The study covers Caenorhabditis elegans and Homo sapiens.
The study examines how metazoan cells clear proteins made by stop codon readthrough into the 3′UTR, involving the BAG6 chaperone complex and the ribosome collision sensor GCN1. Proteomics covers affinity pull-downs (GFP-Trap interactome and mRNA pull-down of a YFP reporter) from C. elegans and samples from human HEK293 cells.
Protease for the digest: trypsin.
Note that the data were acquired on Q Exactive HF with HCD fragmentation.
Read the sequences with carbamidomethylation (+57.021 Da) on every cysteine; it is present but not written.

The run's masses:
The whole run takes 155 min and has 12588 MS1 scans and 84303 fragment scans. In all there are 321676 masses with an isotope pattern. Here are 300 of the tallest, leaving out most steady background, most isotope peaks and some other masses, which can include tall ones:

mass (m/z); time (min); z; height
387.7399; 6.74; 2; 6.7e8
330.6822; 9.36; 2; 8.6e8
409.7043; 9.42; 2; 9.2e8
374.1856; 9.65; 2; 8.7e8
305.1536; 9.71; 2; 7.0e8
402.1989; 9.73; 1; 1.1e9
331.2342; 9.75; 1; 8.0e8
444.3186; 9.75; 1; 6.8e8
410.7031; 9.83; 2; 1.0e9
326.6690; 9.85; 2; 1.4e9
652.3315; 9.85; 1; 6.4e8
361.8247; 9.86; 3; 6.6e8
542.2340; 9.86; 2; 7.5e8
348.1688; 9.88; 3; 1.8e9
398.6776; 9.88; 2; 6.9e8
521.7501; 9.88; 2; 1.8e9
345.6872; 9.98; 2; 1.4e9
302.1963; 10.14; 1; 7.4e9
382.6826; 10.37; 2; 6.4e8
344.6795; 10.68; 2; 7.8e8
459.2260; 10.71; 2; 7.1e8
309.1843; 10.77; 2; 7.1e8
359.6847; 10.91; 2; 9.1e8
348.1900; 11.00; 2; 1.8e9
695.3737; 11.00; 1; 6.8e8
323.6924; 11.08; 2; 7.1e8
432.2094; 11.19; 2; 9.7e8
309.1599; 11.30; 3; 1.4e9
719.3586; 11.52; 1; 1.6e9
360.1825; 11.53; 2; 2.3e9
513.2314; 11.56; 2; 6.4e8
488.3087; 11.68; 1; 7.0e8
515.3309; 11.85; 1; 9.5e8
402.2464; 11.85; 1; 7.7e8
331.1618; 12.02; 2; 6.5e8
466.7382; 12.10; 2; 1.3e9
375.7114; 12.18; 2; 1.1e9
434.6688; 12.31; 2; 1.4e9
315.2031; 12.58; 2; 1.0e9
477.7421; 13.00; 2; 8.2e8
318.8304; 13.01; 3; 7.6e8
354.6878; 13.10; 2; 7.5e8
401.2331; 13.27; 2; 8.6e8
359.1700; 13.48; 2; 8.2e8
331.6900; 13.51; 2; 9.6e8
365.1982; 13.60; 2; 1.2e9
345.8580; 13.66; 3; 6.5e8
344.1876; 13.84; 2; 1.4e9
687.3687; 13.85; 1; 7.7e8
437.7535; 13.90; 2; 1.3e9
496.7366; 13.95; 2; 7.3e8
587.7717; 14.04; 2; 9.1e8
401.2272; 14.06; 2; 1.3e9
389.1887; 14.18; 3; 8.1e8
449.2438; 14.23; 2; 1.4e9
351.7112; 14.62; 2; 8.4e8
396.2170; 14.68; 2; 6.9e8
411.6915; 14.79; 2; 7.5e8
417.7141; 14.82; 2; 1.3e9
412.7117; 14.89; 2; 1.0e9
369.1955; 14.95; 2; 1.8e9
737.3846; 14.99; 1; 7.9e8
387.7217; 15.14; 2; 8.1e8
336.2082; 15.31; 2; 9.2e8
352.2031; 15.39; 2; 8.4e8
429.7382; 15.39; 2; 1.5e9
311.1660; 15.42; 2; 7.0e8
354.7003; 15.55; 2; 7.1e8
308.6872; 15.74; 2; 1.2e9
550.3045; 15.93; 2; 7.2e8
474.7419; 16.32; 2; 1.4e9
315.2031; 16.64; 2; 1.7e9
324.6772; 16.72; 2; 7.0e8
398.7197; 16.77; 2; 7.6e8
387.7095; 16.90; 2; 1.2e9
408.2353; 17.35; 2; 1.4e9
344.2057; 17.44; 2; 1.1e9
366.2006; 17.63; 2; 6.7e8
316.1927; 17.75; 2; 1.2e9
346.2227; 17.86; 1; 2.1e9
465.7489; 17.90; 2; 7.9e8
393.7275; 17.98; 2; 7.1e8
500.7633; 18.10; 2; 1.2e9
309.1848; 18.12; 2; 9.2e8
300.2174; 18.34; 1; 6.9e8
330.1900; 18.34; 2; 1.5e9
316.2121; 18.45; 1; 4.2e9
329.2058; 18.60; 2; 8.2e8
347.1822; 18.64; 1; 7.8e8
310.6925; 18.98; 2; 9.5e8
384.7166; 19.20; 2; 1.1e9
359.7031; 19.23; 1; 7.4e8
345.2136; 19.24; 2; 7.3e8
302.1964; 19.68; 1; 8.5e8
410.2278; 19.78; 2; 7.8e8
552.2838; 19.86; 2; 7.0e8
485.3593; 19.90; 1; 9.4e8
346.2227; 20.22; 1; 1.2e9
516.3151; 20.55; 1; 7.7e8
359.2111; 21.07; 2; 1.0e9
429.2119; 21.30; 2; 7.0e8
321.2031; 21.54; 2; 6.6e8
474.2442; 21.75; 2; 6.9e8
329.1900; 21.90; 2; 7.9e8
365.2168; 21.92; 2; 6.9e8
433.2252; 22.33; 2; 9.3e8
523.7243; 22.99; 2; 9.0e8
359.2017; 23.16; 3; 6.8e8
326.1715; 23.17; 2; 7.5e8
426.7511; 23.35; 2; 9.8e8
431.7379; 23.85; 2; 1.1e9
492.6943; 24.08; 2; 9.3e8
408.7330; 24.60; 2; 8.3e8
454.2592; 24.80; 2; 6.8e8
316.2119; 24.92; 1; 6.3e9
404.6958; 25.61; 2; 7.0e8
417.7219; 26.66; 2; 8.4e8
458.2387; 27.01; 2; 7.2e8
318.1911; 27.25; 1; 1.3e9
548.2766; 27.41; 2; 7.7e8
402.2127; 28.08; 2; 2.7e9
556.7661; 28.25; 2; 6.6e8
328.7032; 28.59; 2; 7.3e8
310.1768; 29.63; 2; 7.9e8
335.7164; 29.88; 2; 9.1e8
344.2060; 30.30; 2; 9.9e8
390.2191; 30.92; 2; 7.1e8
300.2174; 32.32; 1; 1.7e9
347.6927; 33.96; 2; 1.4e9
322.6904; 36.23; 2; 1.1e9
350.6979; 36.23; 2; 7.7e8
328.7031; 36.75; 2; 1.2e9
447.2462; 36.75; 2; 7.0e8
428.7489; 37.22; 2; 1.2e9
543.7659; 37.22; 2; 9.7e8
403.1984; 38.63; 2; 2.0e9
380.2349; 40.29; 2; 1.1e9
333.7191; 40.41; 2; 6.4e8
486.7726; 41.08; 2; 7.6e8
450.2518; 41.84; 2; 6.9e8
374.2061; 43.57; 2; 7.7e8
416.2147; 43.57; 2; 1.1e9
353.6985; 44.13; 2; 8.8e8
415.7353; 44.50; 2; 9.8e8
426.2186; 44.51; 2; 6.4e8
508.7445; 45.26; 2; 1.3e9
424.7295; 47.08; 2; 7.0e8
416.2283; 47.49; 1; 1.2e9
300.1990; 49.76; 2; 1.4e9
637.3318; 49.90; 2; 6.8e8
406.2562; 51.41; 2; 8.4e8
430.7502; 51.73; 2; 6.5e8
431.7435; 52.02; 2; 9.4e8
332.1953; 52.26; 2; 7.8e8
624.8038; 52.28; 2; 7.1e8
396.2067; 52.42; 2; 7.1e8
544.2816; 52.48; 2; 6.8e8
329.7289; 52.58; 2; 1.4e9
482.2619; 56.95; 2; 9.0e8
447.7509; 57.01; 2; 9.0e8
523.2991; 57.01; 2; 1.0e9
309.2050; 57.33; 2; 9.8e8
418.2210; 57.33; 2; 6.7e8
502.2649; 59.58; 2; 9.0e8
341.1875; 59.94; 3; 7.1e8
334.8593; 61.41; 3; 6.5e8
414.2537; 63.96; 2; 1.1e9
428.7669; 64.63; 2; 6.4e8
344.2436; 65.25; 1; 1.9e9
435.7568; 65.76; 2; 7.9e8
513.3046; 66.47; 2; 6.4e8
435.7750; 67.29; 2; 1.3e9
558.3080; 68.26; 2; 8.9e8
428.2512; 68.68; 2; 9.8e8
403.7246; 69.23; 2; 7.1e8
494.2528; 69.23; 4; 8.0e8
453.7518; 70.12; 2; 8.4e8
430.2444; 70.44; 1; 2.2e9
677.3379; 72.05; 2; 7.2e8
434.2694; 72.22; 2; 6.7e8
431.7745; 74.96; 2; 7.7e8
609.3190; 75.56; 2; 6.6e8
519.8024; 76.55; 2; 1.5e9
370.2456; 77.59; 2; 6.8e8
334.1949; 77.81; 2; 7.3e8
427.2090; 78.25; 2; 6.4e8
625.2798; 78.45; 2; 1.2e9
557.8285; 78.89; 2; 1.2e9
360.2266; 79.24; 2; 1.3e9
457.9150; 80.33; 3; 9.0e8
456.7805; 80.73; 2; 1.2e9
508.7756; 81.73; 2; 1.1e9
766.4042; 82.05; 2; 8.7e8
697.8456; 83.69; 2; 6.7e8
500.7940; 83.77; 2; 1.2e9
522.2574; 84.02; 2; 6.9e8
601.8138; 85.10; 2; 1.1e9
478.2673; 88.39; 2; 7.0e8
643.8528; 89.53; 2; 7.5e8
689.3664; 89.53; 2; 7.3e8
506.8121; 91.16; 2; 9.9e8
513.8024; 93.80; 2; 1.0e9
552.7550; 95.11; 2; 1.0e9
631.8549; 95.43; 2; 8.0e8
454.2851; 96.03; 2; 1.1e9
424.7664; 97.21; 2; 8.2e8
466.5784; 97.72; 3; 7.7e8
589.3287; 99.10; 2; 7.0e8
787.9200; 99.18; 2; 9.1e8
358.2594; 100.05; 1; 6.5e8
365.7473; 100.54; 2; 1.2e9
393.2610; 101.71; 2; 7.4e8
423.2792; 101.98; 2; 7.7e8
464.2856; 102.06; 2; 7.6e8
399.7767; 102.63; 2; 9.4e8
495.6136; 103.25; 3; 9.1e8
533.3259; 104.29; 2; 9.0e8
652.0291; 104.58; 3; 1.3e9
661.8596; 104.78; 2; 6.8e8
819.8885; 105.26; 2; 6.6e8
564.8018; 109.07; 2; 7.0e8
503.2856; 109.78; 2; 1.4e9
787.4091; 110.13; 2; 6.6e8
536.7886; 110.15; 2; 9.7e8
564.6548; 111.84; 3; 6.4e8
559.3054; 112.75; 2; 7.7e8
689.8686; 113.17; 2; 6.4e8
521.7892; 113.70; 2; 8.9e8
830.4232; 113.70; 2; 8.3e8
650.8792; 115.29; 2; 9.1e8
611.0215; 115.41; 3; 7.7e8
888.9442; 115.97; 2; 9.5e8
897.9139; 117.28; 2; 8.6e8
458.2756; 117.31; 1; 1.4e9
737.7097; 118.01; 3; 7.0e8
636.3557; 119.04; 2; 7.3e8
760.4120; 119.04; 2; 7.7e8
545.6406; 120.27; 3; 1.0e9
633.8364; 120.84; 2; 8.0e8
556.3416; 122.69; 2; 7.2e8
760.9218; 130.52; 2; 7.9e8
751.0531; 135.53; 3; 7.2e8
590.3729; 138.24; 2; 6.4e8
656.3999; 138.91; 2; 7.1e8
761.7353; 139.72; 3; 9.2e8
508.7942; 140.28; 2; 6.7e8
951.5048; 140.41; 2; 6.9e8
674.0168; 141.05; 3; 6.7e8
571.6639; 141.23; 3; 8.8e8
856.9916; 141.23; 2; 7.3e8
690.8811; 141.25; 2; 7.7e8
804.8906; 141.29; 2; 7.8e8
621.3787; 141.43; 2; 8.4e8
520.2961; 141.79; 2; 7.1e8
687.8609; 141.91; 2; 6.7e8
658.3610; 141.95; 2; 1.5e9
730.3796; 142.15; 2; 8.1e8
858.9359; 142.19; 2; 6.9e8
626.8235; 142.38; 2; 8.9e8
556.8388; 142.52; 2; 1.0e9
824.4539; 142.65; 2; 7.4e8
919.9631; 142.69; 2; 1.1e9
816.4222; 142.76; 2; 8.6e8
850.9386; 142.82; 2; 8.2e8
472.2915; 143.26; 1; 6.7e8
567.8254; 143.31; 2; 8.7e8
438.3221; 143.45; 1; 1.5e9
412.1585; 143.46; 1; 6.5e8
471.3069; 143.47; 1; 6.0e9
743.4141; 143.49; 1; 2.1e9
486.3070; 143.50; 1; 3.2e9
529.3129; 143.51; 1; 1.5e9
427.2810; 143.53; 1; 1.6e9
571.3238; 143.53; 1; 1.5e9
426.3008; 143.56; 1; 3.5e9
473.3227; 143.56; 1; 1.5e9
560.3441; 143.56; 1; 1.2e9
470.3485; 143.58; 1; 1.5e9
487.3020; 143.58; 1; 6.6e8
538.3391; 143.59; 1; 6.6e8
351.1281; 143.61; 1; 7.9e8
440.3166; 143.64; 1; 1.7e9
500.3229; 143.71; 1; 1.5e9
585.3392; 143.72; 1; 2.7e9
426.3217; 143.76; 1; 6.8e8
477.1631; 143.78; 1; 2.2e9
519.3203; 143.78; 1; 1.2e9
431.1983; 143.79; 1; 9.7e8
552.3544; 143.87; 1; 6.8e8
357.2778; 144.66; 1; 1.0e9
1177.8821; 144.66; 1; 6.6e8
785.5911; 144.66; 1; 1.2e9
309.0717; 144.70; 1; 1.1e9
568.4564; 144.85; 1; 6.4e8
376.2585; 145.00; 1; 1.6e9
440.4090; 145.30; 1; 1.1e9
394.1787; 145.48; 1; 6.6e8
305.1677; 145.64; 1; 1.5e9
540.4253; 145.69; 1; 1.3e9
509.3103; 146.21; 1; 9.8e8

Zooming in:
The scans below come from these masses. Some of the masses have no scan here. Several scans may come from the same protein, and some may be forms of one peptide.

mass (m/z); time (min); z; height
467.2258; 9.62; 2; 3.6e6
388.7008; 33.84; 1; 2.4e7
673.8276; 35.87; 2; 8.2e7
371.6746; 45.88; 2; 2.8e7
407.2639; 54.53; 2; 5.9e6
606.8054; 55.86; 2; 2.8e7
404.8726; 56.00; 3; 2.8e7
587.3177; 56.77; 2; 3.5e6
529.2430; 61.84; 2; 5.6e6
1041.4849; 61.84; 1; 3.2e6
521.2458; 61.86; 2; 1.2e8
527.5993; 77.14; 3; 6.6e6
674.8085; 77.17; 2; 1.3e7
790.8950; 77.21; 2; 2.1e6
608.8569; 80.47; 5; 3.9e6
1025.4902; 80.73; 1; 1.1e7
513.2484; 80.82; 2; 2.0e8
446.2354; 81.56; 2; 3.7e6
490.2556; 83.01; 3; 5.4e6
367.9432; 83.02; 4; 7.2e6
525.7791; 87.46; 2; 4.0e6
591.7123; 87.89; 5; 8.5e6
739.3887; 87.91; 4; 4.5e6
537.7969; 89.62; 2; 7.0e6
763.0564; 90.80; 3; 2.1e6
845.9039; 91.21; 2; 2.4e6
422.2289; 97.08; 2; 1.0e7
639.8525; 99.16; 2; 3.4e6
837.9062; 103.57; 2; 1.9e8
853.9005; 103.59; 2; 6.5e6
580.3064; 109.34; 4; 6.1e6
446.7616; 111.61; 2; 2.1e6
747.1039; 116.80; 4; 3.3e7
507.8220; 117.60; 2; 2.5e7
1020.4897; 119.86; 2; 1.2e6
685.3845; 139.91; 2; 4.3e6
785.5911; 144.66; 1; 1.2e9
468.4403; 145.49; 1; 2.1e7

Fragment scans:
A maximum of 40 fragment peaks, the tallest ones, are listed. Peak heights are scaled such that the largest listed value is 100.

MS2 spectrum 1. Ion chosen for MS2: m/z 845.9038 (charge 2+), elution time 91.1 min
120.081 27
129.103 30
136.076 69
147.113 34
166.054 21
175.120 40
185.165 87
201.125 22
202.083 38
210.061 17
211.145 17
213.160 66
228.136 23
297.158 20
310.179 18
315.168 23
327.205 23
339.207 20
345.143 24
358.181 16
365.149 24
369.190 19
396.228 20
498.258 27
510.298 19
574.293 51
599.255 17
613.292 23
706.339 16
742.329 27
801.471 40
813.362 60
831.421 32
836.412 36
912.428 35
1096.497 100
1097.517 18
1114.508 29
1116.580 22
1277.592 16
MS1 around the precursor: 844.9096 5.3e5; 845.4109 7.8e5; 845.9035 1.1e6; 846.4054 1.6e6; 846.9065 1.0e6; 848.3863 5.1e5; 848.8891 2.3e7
Candidate: VLNSYW[Oxidation]VAEDSTYK
Confidence: 0.90
Annotated peaks: {"y1-H2O": 129.103, "imm Y": 136.076, "y1": 147.113, "a2": 185.165, "NS internal": 202.083, "b2": 213.160, "LN internal": 228.136, "LNS-H2O internal": 297.158, "y2": 310.179, "LNS internal": 315.168, "b3": 327.205, "NSY internal": 365.149, "b4-H2O": 396.228, "y4": 498.258, "y5": 613.292, "y6": 742.329, "y7": 813.362, "y8": 912.428, "y9-H2O": 1096.497, "y9": 1114.508, "y10": 1277.592}

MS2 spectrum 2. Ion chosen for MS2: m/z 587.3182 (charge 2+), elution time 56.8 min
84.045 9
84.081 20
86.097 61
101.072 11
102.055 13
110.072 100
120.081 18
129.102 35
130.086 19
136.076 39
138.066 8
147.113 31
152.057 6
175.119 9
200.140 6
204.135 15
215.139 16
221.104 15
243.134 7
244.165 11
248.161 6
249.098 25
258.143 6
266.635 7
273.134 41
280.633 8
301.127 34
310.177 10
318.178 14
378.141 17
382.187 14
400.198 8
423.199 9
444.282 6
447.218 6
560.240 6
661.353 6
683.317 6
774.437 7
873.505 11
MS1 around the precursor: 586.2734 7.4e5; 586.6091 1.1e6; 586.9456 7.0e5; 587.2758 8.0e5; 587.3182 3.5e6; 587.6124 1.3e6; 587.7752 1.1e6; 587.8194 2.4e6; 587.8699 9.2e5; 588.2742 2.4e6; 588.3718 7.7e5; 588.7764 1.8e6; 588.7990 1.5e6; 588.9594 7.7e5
Candidate: HYVLTLENGK
Confidence: 0.99
Annotated peaks: {"imm E-H2O": 84.045, "imm K-NH3": 84.081, "imm L/I": 86.097, "imm E": 102.055, "imm H": 110.072, "y1-H2O": 129.102, "y1-NH3": 130.086, "imm Y": 136.076, "y1": 147.113, "y2": 204.135, "LT internal": 215.139, "LE internal": 243.134, "a2": 273.134, "b2": 301.127, "y3": 318.178, "b3-H2O": 382.187, "b3": 400.198, "y4": 447.218, "y6": 661.353, "y7": 774.437, "y8": 873.505}

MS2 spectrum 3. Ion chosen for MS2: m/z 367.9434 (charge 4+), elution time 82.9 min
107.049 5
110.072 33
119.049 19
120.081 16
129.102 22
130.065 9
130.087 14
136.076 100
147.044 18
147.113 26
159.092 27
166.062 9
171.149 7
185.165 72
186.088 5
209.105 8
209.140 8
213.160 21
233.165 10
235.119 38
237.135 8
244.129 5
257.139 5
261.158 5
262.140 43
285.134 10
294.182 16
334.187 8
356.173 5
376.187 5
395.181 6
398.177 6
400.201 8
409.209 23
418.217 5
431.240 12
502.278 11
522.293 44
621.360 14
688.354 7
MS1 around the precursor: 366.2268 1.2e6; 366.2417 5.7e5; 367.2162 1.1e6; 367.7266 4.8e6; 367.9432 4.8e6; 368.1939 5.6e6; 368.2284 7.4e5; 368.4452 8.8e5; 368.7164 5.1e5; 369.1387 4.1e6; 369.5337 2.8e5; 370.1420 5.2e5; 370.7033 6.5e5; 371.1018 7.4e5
Candidate: YPHVVGQWAHFK
Confidence: 0.99
Annotated peaks: {"imm H": 110.072, "imm F": 120.081, "y1-H2O": 129.102, "y1-NH3": 130.087, "imm Y": 136.076, "y1": 147.113, "imm W": 159.092, "y2": 294.182, "PHV internal": 334.187, "AHF internal": 356.173, "WAH internal": 395.181, "y6-NH3 2+": 400.201, "y3": 431.240, "y4": 502.278, "y5": 688.354}

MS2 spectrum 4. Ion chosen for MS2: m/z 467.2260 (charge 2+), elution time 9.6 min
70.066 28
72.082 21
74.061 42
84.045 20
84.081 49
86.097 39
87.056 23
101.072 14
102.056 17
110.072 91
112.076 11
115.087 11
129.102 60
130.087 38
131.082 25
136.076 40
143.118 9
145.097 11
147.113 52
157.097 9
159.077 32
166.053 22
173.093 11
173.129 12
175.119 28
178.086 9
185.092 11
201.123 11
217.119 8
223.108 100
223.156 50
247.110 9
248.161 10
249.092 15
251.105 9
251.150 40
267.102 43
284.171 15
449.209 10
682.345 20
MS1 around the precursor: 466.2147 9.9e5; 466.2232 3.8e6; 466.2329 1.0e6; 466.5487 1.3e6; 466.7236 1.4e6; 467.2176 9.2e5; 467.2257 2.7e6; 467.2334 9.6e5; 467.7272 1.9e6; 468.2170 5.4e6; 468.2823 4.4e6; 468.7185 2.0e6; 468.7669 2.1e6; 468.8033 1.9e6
Candidate: TGNETFHK
Confidence: 0.90
Annotated peaks: {"a1": 74.061, "imm E-H2O": 84.045, "imm K-NH3": 84.081, "imm N": 87.056, "imm E": 102.056, "imm H": 110.072, "y1-H2O": 129.102, "y1-NH3": 130.087, "a2": 131.082, "y1": 147.113, "b2": 159.077, "y2": 284.171}

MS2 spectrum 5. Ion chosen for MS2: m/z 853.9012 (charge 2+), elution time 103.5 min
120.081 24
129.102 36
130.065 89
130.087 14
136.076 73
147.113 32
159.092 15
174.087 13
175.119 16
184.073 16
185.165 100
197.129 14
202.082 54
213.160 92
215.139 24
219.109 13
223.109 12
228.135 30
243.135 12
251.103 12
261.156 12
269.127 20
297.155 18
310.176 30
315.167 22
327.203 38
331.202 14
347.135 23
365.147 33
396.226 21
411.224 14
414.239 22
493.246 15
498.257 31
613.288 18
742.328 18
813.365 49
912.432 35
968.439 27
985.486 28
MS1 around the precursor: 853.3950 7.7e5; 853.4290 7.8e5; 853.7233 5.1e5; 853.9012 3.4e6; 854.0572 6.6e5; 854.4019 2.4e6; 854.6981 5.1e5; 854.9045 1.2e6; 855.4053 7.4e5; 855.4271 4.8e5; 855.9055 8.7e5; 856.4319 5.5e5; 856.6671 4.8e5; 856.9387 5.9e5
Compared with scan 1, this peptide measures about 15.99 Da heavier. Recurring here: that scan's b3, y1, y2, y4, y5, y6, y7 and y8.
Candidate: VLNSYW[Dioxidation]VAEDSTYK
Confidence: 0.90
Annotated peaks: {"y1-H2O": 129.102, "y1-NH3": 130.087, "imm Y": 136.076, "y1": 147.113, "imm W": 159.092, "NS-CO internal": 174.087, "NS-H2O internal": 184.073, "a2": 185.165, "NS internal": 202.082, "b2": 213.160, "SY-CO internal": 223.109, "LN internal": 228.135, "SY internal": 251.103, "LNS-H2O internal": 297.155, "y2": 310.176, "LNS internal": 315.167, "b3": 327.203, "NSY-H2O internal": 347.135, "NSY internal": 365.147, "b4-H2O": 396.226, "y3": 411.224, "b4": 414.239, "y4": 498.257, "y5": 613.288, "y6": 742.328, "y7": 813.365, "y8": 912.432}

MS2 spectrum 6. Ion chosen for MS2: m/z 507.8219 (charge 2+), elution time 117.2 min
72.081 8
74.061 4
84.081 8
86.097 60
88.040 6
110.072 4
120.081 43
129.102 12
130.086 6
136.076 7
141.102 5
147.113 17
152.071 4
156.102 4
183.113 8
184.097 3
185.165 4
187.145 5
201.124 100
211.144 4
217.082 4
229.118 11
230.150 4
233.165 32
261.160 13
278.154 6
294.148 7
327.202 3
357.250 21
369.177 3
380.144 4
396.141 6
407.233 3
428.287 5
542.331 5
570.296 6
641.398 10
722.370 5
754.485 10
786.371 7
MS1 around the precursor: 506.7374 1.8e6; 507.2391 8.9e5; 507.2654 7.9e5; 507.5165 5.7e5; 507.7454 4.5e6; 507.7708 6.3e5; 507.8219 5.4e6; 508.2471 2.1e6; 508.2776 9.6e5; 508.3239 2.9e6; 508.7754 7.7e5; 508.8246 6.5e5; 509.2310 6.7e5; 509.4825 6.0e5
Candidate: LFIVNAPLK
Confidence: 0.99
Annotated peaks: {"imm V": 72.081, "imm K-NH3": 84.081, "imm L/I": 86.097, "imm F": 120.081, "y1-H2O": 129.102, "y1-NH3": 130.086, "y1": 147.113, "PL internal": 211.144, "a2": 233.165, "b2": 261.160, "IVN internal": 327.202, "y3": 357.250, "y4": 428.287, "y5": 542.331, "y6": 641.398, "y7": 754.485}

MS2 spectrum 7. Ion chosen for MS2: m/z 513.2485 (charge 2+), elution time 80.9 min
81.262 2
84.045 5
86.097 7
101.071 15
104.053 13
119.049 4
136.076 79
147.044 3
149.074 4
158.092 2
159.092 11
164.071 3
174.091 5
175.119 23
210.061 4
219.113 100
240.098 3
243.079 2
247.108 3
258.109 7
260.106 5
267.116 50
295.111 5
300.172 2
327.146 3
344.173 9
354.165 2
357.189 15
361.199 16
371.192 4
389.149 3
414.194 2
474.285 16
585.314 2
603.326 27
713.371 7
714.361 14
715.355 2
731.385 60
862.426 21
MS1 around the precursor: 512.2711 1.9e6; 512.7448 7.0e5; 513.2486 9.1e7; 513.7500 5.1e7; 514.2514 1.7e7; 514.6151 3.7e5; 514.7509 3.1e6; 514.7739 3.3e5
Candidate: YMQEIWR
Confidence: 0.99
Annotated peaks: {"imm E-H2O": 84.045, "imm L/I": 86.097, "imm Q": 101.071, "imm M": 104.053, "imm Y": 136.076, "y1-NH3": 158.092, "imm W": 159.092, "y1": 175.119, "QE-H2O internal": 240.098, "QE internal": 258.109, "MQ internal": 260.106, "a2": 267.116, "b2": 295.111, "IW internal": 300.172, "y2-NH3": 344.173, "y5-H2O 2+": 357.189, "y2": 361.199, "QEI internal": 371.192, "MQE internal": 389.149, "y3": 474.285, "y4-H2O": 585.314, "y4": 603.326, "y5-H2O": 713.371, "y5-NH3": 714.361, "y5": 731.385, "y6": 862.426}

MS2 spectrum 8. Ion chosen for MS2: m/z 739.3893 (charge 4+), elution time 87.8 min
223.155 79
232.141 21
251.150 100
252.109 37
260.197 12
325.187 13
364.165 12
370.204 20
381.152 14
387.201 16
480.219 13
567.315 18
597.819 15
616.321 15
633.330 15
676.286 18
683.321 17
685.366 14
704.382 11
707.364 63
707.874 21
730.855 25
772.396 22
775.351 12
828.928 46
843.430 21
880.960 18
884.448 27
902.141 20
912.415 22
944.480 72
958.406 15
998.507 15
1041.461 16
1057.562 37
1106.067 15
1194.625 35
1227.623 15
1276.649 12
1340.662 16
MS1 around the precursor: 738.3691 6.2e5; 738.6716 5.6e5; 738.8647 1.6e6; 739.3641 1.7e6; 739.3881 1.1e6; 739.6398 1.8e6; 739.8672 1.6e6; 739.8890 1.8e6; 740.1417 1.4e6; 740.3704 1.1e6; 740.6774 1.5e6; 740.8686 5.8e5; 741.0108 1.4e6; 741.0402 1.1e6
Candidate: HLHIDKPDTLQPEHVHITASGLQPDR
Confidence: 0.99
Annotated peaks: {"a2": 223.155, "b2": 251.150, "PEH internal": 364.165, "b3-H2O": 370.204, "y3": 387.201, "y11 2+": 597.819, "b5": 616.321, "b16 3+": 633.330, "y6": 685.366, "y13-NH3 2+": 707.364, "y7": 772.396, "y15 2+": 828.928, "y8": 843.430, "b15 2+": 880.960, "y16-NH3 2+": 884.448, "y24 3+": 902.141, "y9": 944.480, "y20 2+": 1106.067, "y11": 1194.625, "y22 2+": 1227.623}

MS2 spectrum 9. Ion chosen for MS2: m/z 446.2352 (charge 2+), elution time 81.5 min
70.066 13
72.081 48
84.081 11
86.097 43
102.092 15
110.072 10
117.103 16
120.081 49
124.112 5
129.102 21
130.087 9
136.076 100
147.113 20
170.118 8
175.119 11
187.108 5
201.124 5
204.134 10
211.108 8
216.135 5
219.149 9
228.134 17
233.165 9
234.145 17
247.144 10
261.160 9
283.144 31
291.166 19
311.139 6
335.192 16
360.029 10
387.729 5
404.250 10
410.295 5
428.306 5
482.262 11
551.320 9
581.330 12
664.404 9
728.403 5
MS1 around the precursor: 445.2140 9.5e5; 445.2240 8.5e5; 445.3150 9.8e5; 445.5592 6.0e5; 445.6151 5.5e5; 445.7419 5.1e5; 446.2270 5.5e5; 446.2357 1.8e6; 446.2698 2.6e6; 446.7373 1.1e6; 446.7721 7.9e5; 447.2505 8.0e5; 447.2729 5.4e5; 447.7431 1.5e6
Candidate: YFVFTSK
Confidence: 0.99
Annotated peaks: {"imm V": 72.081, "imm K-NH3": 84.081, "imm F": 120.081, "y1-H2O": 129.102, "y1-NH3": 130.087, "imm Y": 136.076, "y1": 147.113, "y2-H2O": 216.135, "FV-CO internal": 219.149, "y2": 234.145, "FV internal": 247.144, "a2": 283.144, "y5 2+": 291.166, "b2": 311.139, "y3": 335.192, "y4": 482.262, "y5": 581.330, "y6": 728.403}

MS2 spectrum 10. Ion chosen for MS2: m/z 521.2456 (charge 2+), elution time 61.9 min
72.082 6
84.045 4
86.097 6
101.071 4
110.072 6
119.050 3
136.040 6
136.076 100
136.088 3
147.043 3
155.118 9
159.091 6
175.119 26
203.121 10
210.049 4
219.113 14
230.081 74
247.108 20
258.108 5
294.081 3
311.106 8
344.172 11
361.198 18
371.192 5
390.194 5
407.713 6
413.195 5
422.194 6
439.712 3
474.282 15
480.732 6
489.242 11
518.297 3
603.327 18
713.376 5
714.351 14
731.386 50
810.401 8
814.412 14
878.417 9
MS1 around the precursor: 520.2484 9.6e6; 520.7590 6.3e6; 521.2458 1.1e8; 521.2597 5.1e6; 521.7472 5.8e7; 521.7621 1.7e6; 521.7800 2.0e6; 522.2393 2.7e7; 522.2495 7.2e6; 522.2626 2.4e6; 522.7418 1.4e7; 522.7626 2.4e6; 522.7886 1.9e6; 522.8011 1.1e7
Relative to scan 7, the neutral mass is about 15.99 Da heavier. Shared peaks include scan 7's y1, y2, y3, y4 and y5. Shifted by that mass: scan 7's b2 to 311.106, y6 to 878.417.
Candidate: YM[Oxidation]QEIWR
Confidence: 0.99
Annotated peaks: {"imm E-H2O": 84.045, "imm L/I": 86.097, "imm Q": 101.071, "imm Y": 136.076, "imm W": 159.091, "y1": 175.119, "b2-CH4SO": 247.108, "QE internal": 258.108, "b2": 311.106, "y2-NH3": 344.172, "y2": 361.198, "QEI internal": 371.192, "y6-CH4SO 2+": 407.713, "y6 2+": 439.712, "y3": 474.282, "precursor-CH4SO 2+": 489.242, "y4": 603.327, "y5-H2O": 713.376, "y5-NH3": 714.351, "y5": 731.386, "y6": 878.417}

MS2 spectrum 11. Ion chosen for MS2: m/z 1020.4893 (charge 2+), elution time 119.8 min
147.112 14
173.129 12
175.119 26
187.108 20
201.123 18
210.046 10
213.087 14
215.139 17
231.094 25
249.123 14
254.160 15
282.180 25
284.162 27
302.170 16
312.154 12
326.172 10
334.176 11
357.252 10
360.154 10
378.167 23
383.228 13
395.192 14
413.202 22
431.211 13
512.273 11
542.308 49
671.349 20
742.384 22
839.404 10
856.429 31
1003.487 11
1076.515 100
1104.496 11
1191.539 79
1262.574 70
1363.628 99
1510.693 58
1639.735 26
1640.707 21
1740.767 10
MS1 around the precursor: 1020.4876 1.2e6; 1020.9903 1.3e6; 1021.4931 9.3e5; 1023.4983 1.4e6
Candidate: VSLTEFTADGYNAEGGGPVR
Confidence: 0.99
Annotated peaks: {"SL-CO internal": 173.129, "y1": 175.119, "b2": 187.108, "SL internal": 201.123, "LT internal": 215.139, "FT internal": 249.123, "b3-H2O": 282.180, "SLT-H2O internal": 284.162, "SLT internal": 302.170, "TEF-H2O internal": 360.154, "TEF internal": 378.167, "b4-H2O": 383.228, "SLTE internal": 431.211, "b5-H2O": 512.273, "y6": 542.308, "y7": 671.349, "y8": 742.384, "y9-NH3": 839.404, "y9": 856.429, "y11": 1076.515, "y12": 1191.539, "y13": 1262.574, "y14": 1363.628, "y15": 1510.693, "y16": 1639.735, "y17": 1740.767}

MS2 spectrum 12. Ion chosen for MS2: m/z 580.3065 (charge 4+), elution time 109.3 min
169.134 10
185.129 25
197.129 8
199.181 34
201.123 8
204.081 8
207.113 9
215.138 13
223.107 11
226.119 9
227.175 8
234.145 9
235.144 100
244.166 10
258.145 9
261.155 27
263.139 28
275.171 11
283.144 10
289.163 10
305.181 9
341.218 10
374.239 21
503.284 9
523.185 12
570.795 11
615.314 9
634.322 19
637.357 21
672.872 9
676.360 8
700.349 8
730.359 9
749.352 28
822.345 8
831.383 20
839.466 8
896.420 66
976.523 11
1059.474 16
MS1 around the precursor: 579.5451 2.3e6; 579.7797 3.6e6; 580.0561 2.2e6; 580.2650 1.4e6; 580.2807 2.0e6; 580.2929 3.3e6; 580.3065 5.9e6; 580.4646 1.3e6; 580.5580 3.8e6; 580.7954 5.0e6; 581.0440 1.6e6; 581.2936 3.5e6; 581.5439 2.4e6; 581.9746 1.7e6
Candidate: LIGSVDDLCAPSIHSNLHIQK via the M+1 peak
Confidence: 0.90
Annotated peaks: {"a2": 199.181, "b2": 227.175, "y2-NH3": 258.145, "y2": 275.171, "y11 2+": 637.357, "y12 2+": 672.872, "b7": 700.349, "y7": 839.466, "y8": 976.523}

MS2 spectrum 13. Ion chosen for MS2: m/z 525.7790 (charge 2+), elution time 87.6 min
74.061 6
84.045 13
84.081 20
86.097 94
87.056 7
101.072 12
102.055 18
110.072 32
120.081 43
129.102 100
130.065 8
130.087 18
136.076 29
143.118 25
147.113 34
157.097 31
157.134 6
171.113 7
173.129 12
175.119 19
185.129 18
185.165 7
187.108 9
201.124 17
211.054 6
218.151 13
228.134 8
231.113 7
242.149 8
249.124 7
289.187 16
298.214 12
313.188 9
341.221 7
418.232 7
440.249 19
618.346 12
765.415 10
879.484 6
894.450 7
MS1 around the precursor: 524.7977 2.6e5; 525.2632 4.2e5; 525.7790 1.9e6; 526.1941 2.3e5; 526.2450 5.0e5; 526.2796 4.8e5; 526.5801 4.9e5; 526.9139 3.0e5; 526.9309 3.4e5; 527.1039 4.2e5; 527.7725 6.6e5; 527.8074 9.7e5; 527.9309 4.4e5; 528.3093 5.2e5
Candidate: GVEFSLEAAK
Confidence: 0.99
Annotated peaks: {"imm E-H2O": 84.045, "imm K-NH3": 84.081, "imm L/I": 86.097, "imm E": 102.055, "imm F": 120.081, "a2": 129.102, "y1-NH3": 130.087, "y1": 147.113, "b2": 157.097, "y2-NH3": 201.124, "y2": 218.151, "y3": 289.187, "y4": 418.232, "y6": 618.346, "y7": 765.415, "y8": 894.450}

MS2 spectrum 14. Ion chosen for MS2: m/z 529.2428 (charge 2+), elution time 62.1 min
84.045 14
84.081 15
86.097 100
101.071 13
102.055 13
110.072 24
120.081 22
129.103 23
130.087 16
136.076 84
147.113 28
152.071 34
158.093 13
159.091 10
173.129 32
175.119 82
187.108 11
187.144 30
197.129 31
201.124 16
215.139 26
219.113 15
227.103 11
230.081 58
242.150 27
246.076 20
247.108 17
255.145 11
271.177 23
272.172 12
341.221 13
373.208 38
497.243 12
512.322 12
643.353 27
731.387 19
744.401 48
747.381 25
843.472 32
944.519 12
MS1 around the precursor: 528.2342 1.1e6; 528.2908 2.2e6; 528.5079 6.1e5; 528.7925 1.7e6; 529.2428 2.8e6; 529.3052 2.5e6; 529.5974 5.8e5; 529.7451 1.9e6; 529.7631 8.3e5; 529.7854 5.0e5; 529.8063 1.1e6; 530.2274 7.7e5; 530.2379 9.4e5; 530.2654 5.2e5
Candidate: none found

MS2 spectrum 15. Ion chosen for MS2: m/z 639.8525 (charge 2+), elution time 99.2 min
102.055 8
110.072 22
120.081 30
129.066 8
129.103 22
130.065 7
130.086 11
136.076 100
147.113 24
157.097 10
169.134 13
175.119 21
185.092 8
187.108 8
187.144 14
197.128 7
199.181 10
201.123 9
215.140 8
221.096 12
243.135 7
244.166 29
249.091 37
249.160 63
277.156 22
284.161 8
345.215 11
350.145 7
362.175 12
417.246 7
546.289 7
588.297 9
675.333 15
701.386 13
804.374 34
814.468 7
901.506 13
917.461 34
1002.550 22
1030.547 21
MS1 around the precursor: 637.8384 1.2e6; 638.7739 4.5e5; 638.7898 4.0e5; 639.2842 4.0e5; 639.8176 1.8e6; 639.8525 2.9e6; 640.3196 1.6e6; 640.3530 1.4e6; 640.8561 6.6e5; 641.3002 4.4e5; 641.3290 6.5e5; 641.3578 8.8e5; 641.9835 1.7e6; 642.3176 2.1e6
Candidate: LYTSLLNETPK
Confidence: 0.99
Annotated peaks: {"imm E": 102.055, "y1-H2O": 129.103, "y1-NH3": 130.086, "imm Y": 136.076, "y1": 147.113, "SL internal": 201.123, "y2": 244.166, "a2": 249.160, "b2": 277.156, "y3": 345.215, "y5": 588.297, "y6": 701.386, "y7": 814.468, "y8": 901.506, "b8-NH3": 917.461, "y9": 1002.550}
Probable second peptide in the scan: M[Oxidation]TLLEEELER (2+), giving y1 175.119, b2 249.091, b3 362.175, y3 417.246, y4 546.289, y5 675.333, y6 804.374, y8 1030.547

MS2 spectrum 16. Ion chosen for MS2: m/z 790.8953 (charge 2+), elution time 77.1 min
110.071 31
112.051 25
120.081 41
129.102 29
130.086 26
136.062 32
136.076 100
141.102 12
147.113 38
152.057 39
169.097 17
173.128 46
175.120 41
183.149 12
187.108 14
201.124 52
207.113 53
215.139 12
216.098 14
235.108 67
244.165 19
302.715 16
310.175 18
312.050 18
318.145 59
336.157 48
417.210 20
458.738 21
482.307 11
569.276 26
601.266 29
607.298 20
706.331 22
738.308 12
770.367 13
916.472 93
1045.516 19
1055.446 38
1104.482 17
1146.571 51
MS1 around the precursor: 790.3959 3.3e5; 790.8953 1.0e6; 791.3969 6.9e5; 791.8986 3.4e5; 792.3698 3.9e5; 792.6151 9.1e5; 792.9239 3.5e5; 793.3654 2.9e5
Candidate: YATVTEPLHCVYK
Confidence: 0.99
Annotated peaks: {"imm H": 110.071, "y1-H2O": 129.102, "y1-NH3": 130.086, "imm Y": 136.076, "y1": 147.113, "TV-CO internal": 173.128, "TV internal": 201.124, "a2": 207.113, "b2": 235.108, "y2": 310.175, "b3-H2O": 318.145, "b3": 336.157, "b4-H2O": 417.210, "y7 2+": 458.738, "y4": 569.276, "PLHCV internal": 607.298, "y5": 706.331, "PLHCVY internal": 770.367, "y7": 916.472, "y8": 1045.516, "y9": 1146.571}

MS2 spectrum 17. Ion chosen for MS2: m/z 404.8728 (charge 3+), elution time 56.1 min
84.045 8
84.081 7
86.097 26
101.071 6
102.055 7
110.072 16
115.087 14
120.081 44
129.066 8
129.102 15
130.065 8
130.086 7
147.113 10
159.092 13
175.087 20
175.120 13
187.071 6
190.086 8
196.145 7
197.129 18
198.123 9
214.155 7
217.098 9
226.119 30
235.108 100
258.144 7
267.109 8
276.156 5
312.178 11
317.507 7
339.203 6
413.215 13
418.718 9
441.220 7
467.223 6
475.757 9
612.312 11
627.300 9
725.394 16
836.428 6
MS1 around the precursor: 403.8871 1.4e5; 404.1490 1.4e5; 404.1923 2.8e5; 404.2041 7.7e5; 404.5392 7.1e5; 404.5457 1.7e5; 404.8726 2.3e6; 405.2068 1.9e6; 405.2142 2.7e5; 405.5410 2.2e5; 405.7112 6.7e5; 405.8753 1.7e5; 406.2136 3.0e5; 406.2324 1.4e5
Candidate: DFPQLAQHEK
Confidence: 0.99
Annotated peaks: {"imm E-H2O": 84.045, "imm K-NH3": 84.081, "imm L/I": 86.097, "imm Q": 101.071, "imm E": 102.055, "imm H": 110.072, "imm F": 120.081, "y1-H2O": 129.102, "y1-NH3": 130.086, "y1": 147.113, "PQ-CO internal": 198.123, "PQ internal": 226.119, "a2": 235.108, "y2-H2O": 258.144, "HE internal": 267.109, "y2": 276.156, "y8 3+": 317.507, "PQL internal": 339.203, "y3": 413.215, "y7-NH3 2+": 418.718, "y8 2+": 475.757, "y5": 612.312, "y6": 725.394, "y7-NH3": 836.428}

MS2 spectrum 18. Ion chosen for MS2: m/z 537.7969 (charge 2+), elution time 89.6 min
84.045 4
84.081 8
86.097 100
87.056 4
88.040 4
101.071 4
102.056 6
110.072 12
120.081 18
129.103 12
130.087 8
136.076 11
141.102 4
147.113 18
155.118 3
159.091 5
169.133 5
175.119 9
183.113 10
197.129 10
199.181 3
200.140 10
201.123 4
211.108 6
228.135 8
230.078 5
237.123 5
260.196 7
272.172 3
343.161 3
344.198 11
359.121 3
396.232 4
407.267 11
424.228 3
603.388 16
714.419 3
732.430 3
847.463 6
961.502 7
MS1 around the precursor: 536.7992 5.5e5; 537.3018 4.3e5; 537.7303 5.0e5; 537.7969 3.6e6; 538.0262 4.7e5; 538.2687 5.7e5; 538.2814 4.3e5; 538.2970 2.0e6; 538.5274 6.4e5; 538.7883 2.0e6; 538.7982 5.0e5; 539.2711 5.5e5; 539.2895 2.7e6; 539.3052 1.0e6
Candidate: INDEPVFLK
Confidence: 0.99
Annotated peaks: {"imm E-H2O": 84.045, "imm K-NH3": 84.081, "imm L/I": 86.097, "imm N": 87.056, "imm D": 88.040, "imm E": 102.056, "imm F": 120.081, "y1-H2O": 129.103, "y1-NH3": 130.087, "y1": 147.113, "PV-CO internal": 169.133, "PV internal": 197.129, "a2": 200.140, "b2-NH3": 211.108, "b2": 228.135, "ND internal": 230.078, "y2": 260.196, "b3": 343.161, "PVF internal": 344.198, "NDE internal": 359.121, "y3": 407.267, "y7 2+": 424.228, "y5": 603.388, "y6-H2O": 714.419, "y6": 732.430, "y7": 847.463, "y8": 961.502}

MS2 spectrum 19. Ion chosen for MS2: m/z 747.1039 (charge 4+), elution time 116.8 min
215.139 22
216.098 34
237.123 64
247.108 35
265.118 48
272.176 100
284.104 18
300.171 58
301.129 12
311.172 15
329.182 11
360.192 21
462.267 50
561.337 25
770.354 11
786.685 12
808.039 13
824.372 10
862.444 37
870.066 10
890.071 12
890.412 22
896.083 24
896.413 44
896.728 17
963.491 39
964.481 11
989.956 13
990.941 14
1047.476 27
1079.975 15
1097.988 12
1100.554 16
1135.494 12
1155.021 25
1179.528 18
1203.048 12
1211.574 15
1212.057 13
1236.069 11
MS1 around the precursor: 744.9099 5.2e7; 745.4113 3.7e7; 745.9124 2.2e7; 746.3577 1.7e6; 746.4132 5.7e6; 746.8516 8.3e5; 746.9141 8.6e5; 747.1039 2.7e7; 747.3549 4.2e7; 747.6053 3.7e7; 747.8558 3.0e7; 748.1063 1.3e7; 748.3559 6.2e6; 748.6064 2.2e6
Candidate: unknown

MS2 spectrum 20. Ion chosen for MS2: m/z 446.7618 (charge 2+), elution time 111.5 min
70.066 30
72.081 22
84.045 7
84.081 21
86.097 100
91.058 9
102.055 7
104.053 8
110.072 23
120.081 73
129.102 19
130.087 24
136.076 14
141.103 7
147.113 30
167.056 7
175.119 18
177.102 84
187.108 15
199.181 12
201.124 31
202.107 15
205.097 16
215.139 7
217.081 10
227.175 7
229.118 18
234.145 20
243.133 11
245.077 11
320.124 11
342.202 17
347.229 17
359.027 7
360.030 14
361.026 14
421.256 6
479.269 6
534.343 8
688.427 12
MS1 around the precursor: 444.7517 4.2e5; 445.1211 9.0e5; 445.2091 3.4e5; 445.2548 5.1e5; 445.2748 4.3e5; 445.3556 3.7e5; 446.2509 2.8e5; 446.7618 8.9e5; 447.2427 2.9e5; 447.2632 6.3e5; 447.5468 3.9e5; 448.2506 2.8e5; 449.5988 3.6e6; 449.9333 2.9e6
Candidate: GFDLILSK
Confidence: 0.98
Annotated peaks: {"imm K-NH3": 84.081, "imm L/I": 86.097, "imm F": 120.081, "y1-H2O": 129.102, "y1-NH3": 130.087, "y1": 147.113, "a2": 177.102, "LI-CO internal": 199.181, "LS internal": 201.124, "b2": 205.097, "LI internal": 227.175, "DL internal": 229.118, "y2": 234.145, "b3": 320.124, "DLI internal": 342.202, "y3": 347.229, "y6": 688.427}

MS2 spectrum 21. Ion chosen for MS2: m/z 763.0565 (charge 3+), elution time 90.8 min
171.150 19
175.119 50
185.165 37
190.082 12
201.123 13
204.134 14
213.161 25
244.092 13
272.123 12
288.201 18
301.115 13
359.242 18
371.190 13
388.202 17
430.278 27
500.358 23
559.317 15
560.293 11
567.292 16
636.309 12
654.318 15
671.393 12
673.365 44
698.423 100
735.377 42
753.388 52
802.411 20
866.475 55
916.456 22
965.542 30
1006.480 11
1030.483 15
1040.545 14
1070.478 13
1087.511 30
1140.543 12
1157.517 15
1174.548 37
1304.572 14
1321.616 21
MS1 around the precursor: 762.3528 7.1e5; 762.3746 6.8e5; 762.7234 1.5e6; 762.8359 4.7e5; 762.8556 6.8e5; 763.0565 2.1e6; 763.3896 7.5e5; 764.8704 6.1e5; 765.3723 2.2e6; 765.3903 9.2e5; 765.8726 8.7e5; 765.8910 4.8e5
Candidate: ISQHTSVIVFSGNNENEAAIR via the M+1 peak
Confidence: 0.99
Annotated peaks: {"y1": 175.119, "VI-CO internal": 185.165, "b2": 201.123, "VI internal": 213.161, "NE internal": 244.092, "EAA internal": 272.123, "y2": 288.201, "y3": 359.242, "y4": 430.278, "y5": 559.317, "b5": 567.292, "b6-H2O": 636.309, "b6": 654.318, "y6": 673.365, "b7-H2O": 735.377, "b7": 753.388, "y7": 802.411, "b8": 866.475, "y8": 916.456, "b9": 965.542, "y9": 1030.483, "y10-NH3": 1070.478, "y10": 1087.511, "y11-NH3": 1157.517, "y11": 1174.548, "y12-NH3": 1304.572, "y12": 1321.616}

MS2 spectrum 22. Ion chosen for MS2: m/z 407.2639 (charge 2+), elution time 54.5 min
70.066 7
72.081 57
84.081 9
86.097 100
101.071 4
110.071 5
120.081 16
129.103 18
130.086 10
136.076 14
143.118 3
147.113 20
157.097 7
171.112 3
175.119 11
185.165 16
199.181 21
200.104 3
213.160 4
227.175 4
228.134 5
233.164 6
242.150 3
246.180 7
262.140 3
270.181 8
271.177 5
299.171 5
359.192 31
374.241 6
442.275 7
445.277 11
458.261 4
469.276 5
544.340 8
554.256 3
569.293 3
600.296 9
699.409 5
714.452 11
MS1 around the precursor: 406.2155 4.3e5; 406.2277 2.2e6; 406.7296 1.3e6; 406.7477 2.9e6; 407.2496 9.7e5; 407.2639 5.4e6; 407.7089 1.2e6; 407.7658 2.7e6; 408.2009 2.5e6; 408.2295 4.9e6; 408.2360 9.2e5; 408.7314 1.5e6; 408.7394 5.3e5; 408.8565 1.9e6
Candidate: VGLVAGAVK
Confidence: 0.99
Annotated peaks: {"imm V": 72.081, "imm K-NH3": 84.081, "imm L/I": 86.097, "a2": 129.103, "y1-NH3": 130.086, "GL-CO internal": 143.118, "y1": 147.113, "b2": 157.097, "GL internal": 171.112, "LV-CO internal": 185.165, "AGA internal": 200.104, "LV internal": 213.160, "VAG internal": 228.134, "y2": 246.180, "b3": 270.181, "VAGA internal": 299.171, "y4": 374.241, "y5": 445.277, "y6": 544.340, "y8": 714.452}

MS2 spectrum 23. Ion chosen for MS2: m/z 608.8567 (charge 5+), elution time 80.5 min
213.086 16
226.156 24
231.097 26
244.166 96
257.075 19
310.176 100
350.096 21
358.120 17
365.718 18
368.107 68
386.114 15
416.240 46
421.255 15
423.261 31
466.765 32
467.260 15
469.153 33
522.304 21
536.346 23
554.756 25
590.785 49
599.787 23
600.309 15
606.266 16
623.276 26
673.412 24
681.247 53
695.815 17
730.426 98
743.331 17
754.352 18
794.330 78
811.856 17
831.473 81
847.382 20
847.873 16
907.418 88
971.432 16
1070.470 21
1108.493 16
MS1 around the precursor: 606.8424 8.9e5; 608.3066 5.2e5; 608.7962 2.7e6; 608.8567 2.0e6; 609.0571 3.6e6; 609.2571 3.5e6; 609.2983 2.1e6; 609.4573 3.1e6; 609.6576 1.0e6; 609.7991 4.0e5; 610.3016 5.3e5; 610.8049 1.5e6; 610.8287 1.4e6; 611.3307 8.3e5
Candidate: SNTEETCHQEMADYVHHLDHCAMPK
Confidence: 0.90
Annotated peaks: {"y2-H2O": 226.156, "y2": 244.166, "y9 2+": 554.756, "y5": 606.266, "y10 2+": 623.276, "y6": 743.331, "y12 2+": 754.352, "y13 2+": 811.856, "y14 2+": 847.382, "y8": 971.432, "y9": 1108.493}

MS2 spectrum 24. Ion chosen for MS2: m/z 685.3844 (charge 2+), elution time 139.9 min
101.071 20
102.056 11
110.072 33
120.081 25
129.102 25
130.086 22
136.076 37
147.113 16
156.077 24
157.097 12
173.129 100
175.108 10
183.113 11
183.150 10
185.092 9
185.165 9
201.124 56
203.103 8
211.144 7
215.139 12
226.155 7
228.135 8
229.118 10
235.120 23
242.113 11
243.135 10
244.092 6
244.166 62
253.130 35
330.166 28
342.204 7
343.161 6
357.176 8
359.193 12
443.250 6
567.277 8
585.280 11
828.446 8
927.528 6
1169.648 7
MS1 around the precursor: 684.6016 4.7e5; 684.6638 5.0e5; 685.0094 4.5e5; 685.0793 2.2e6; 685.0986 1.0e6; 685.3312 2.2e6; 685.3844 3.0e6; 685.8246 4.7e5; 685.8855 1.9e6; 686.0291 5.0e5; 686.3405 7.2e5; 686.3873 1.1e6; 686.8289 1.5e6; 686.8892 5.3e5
Candidate: TVELVQDLIDPK
Confidence: 0.99
Annotated peaks: {"imm Q": 101.071, "imm E": 102.056, "y1-H2O": 129.102, "y1-NH3": 130.086, "y1": 147.113, "a2": 173.129, "b2-H2O": 183.113, "b2": 201.124, "EL-CO internal": 215.139, "y2-H2O": 226.155, "VQ internal": 228.135, "VE internal": 229.118, "EL internal": 243.135, "QD internal": 244.092, "y2": 244.166, "b3": 330.166, "VEL internal": 342.204, "VQD internal": 343.161, "QDL internal": 357.176, "y3": 359.193, "b4": 443.250, "y7": 828.446, "y10": 1169.648}

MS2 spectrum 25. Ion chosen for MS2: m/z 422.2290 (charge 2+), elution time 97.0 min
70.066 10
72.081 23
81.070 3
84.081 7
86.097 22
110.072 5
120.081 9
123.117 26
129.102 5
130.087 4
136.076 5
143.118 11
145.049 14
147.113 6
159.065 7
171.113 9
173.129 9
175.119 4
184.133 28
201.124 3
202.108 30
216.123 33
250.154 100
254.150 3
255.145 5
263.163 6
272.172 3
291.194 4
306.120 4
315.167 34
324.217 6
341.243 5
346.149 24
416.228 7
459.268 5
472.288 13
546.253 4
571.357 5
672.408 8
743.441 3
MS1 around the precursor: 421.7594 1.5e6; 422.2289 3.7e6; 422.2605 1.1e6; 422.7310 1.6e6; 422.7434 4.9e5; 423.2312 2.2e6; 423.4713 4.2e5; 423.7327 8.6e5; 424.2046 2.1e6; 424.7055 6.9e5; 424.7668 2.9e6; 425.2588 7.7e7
Candidate: SFHLSPR
Confidence: 0.60
Close rivals: something else (prob. 0.40)
Annotated peaks: {"imm P": 70.066, "imm L/I": 86.097, "imm H": 110.072, "imm F": 120.081, "y1": 175.119, "y2-NH3": 255.145, "y2": 272.172, "y4": 472.288}

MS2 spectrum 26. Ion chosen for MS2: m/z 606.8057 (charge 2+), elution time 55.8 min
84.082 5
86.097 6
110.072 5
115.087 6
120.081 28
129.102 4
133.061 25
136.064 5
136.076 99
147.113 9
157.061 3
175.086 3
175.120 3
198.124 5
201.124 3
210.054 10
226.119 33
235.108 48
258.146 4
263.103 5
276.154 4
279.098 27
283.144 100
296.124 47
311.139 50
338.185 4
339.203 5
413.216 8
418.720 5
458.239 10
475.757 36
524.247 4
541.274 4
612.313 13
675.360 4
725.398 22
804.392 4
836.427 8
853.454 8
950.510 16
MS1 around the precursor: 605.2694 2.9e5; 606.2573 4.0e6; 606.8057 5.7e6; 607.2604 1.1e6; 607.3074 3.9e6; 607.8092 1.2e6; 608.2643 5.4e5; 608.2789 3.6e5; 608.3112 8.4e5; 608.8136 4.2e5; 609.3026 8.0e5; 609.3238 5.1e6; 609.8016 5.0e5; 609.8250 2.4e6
The same neutral mass as scan 17, at another charge and at about the same time. Shared peaks include scan 17's y1, y2, y3, y5, y6 and y8 2+.
Candidate: DFPQLAQHEK
Confidence: 0.99
Annotated peaks: {"imm K-NH3": 84.082, "imm L/I": 86.097, "imm H": 110.072, "imm F": 120.081, "y1-H2O": 129.102, "y1": 147.113, "a2": 235.108, "y2-H2O": 258.146, "b2": 263.103, "y2": 276.154, "PQL internal": 339.203, "y3": 413.216, "y7-NH3 2+": 418.720, "y8 2+": 475.757, "y4-NH3": 524.247, "y4": 541.274, "y5": 612.313, "PQLAQH internal": 675.360, "y6": 725.398, "y7-NH3": 836.427, "y7": 853.454, "y8": 950.510}

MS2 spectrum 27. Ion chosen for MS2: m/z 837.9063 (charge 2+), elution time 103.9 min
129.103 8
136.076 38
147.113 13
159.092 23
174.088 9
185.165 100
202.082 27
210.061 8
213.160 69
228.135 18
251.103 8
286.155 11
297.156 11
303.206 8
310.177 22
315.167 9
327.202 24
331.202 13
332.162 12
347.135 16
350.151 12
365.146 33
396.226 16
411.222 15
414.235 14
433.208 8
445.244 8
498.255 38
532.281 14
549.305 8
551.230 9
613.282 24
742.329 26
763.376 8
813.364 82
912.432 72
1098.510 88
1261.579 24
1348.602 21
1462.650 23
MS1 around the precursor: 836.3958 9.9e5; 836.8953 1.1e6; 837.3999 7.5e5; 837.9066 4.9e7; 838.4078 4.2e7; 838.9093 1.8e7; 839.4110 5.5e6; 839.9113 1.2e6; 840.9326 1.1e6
Relative to scan 1, this peptide measures about 16.00 Da lighter. The peaks in common include that scan's b3, y1, y2, y4, y5, y6, y7 and y8. Moved by the same mass: scan 1's y9 to 1098.510, y10 to 1261.579.
Candidate: VLNSYWVAEDSTYK
Confidence: 0.99
Annotated peaks: {"y1-H2O": 129.103, "imm Y": 136.076, "y1": 147.113, "imm W": 159.092, "NS-CO internal": 174.088, "a2": 185.165, "NS internal": 202.082, "b2": 213.160, "LN internal": 228.135, "SY internal": 251.103, "WV internal": 286.155, "LNS-H2O internal": 297.156, "y2": 310.177, "LNS internal": 315.167, "b3": 327.202, "NSY-H2O internal": 347.135, "YW internal": 350.151, "NSY internal": 365.146, "b4-H2O": 396.226, "y3": 411.222, "b4": 414.235, "y4": 498.255, "y5": 613.282, "y6": 742.329, "b6": 763.376, "y7": 813.364, "y8": 912.432, "y9": 1098.510, "y10": 1261.579, "y11": 1348.602, "y12": 1462.650}

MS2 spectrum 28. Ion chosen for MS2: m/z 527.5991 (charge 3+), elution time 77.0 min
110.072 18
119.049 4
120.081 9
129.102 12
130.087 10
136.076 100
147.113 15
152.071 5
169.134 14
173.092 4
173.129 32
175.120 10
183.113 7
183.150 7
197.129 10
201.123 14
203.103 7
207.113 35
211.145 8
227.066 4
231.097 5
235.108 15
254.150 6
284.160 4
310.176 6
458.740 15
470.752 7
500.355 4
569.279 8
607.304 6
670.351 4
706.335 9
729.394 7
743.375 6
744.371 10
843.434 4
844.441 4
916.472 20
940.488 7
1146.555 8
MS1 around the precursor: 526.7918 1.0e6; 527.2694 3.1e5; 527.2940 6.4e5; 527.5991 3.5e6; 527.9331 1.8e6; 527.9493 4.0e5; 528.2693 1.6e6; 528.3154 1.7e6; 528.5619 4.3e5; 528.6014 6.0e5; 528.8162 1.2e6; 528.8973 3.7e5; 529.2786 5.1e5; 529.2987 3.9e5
The same neutral mass as scan 16, in a different charge state and at about the same time. The peaks in common include scan 16's b2, y1, y2, y4, y5, y7, y7 2+ and y9.
Candidate: YATVTEPLHCVYK
Confidence: 0.99
Annotated peaks: {"imm H": 110.072, "y1-H2O": 129.102, "y1-NH3": 130.087, "imm Y": 136.076, "y1": 147.113, "AT internal": 173.092, "TV-CO internal": 173.129, "TV-H2O internal": 183.113, "PL-CO internal": 183.150, "TV internal": 201.123, "TE-CO internal": 203.103, "a2": 207.113, "PL internal": 211.145, "TE internal": 231.097, "b2": 235.108, "y2": 310.176, "y7 2+": 458.740, "y4": 569.279, "PLHCV internal": 607.304, "y5": 706.335, "y7": 916.472, "y9": 1146.555}

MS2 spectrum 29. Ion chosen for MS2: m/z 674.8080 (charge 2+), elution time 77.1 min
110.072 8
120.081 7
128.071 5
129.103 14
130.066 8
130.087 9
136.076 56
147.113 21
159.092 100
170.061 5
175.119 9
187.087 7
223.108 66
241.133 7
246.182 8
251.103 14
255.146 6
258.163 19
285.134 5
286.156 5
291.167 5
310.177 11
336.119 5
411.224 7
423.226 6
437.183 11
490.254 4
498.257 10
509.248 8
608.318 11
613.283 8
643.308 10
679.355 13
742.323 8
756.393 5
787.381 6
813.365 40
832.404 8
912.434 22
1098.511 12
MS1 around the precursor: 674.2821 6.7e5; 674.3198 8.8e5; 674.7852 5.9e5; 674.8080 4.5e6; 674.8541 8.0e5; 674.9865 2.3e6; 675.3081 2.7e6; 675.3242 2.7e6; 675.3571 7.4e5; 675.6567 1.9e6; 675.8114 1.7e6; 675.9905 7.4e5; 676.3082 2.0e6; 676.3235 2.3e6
Against scan 27, the neutral mass is about 326.20 Da lighter. Shared peaks include scan 27's y2, y3, y4, y5, y6, y7, y8 and y9. Moved by the same mass: that scan's b6 to 437.183 (b3 here).
Candidate: SYWVAEDSTYK
Confidence: 0.99
Annotated peaks: {"y1-H2O": 129.103, "y1-NH3": 130.087, "imm Y": 136.076, "y1": 147.113, "imm W": 159.092, "a2": 223.108, "b2": 251.103, "WV-CO internal": 258.163, "WV internal": 286.156, "y2": 310.177, "y3": 411.224, "b3": 437.183, "y4": 498.257, "y5": 613.283, "y6": 742.323, "y7": 813.365, "y8": 912.434, "y9": 1098.511}

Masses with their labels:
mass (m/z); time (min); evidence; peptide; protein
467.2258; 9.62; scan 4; TGNETFHK; Sphingomyelin phosphodiesterase 4 (Q95ZR2)
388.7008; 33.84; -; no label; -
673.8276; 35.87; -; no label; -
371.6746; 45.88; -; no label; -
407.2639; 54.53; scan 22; VGLVAGAVK; MICOS complex subunit MIC13 (Q9TZE0)
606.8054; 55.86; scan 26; DFPQLAQHEK; ndub-3
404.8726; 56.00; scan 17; DFPQLAQHEK; ndub-3
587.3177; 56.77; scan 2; HYVLTLENGK; FKBP-2
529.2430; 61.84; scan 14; no label; -
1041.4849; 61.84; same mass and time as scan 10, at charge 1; YM[Oxidation]QEIWR; rpl-15
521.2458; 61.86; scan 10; YM[Oxidation]QEIWR; rpl-15
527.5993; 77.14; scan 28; YATVTEPLHCVYK; nsy-4
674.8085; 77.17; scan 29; SYWVAEDSTYK; rpl-15
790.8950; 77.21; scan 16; YATVTEPLHCVYK; nsy-4
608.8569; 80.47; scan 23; SNTEETCHQEMADYVHHLDHCAMPK; Cytochrome b-c1 complex subunit 6 (O45864)
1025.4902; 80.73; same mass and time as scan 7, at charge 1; YMQEIWR; rpl-15
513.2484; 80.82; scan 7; YMQEIWR; rpl-15
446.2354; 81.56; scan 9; YFVFTSK; W03G11.3
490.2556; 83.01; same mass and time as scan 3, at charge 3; YPHVVGQWAHFK; ndub-3
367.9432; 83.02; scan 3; YPHVVGQWAHFK; ndub-3
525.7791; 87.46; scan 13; GVEFSLEAAK; pdhb-1
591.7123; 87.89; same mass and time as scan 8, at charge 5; HLHIDKPDTLQPEHVHITASGLQPDR; C31H5.6
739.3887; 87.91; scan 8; HLHIDKPDTLQPEHVHITASGLQPDR; C31H5.6
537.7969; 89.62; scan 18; INDEPVFLK; C33G3.4
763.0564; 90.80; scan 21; ISQHTSVIVFSGNNENEAAIR via the M+1 peak; C33G3.4
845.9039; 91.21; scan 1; VLNSYW[Oxidation]VAEDSTYK; rpl-15
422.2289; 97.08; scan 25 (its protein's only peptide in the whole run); SFHLSPR (uncertain); SH3BP2, if the peptide is right (rests on one peptide)
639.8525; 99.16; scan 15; LYTSLLNETPK; Sphingomyelin phosphodiesterase 4 (Q95ZR2)
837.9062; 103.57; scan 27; VLNSYWVAEDSTYK; rpl-15
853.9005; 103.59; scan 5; VLNSYW[Dioxidation]VAEDSTYK; rpl-15
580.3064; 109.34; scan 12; LIGSVDDLCAPSIHSNLHIQK via the M+1 peak; C31H5.6
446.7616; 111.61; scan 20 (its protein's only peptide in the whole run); GFDLILSK; mdt-20 (rests on one peptide)
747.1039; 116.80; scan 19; no label; -
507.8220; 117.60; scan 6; LFIVNAPLK; C31H5.6
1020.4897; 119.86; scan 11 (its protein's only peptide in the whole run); VSLTEFTADGYNAEGGGPVR; mlt-9 (rests on one peptide)
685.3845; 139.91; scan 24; TVELVQDLIDPK; C33G3.4
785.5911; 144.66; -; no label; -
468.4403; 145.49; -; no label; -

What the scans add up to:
- Scans 1, 5, 7, 10, 27 and 29: 3 peptides of Large ribosomal subunit protein eL15 (rpl-15, P91374). These scans cover residues 6-12 and 115-128 of its 204 residues.
- Scans 3, 17 and 26: 2 peptides of NADH dehydrogenase [ubiquinone] 1 beta subcomplex subunit 3 (ndub-3, Q18095). These scans cover residues 22-31 and 54-65 of its 103 residues.
- Scans 4 and 15: 2 peptides of Sphingomyelin phosphodiesterase 4 (CELE_R05D11.9, Q95ZR2). These scans cover residues 444-451 and 454-464 of its 640 residues.
- Scans 6, 8 and 12: 3 peptides of BAAT/acyl-CoA thioester hydrolase protein (C31H5.6, B3WFZ3). These scans cover residues 3-28, 316-336 and 416-424 of its 432 residues.
- Scans 18, 21 and 24: 3 peptides of Probable beta-mannosidase (C33G3.4, Q93324). These scans cover residues 327-338, 350-358 and 449-469 of its 900 residues.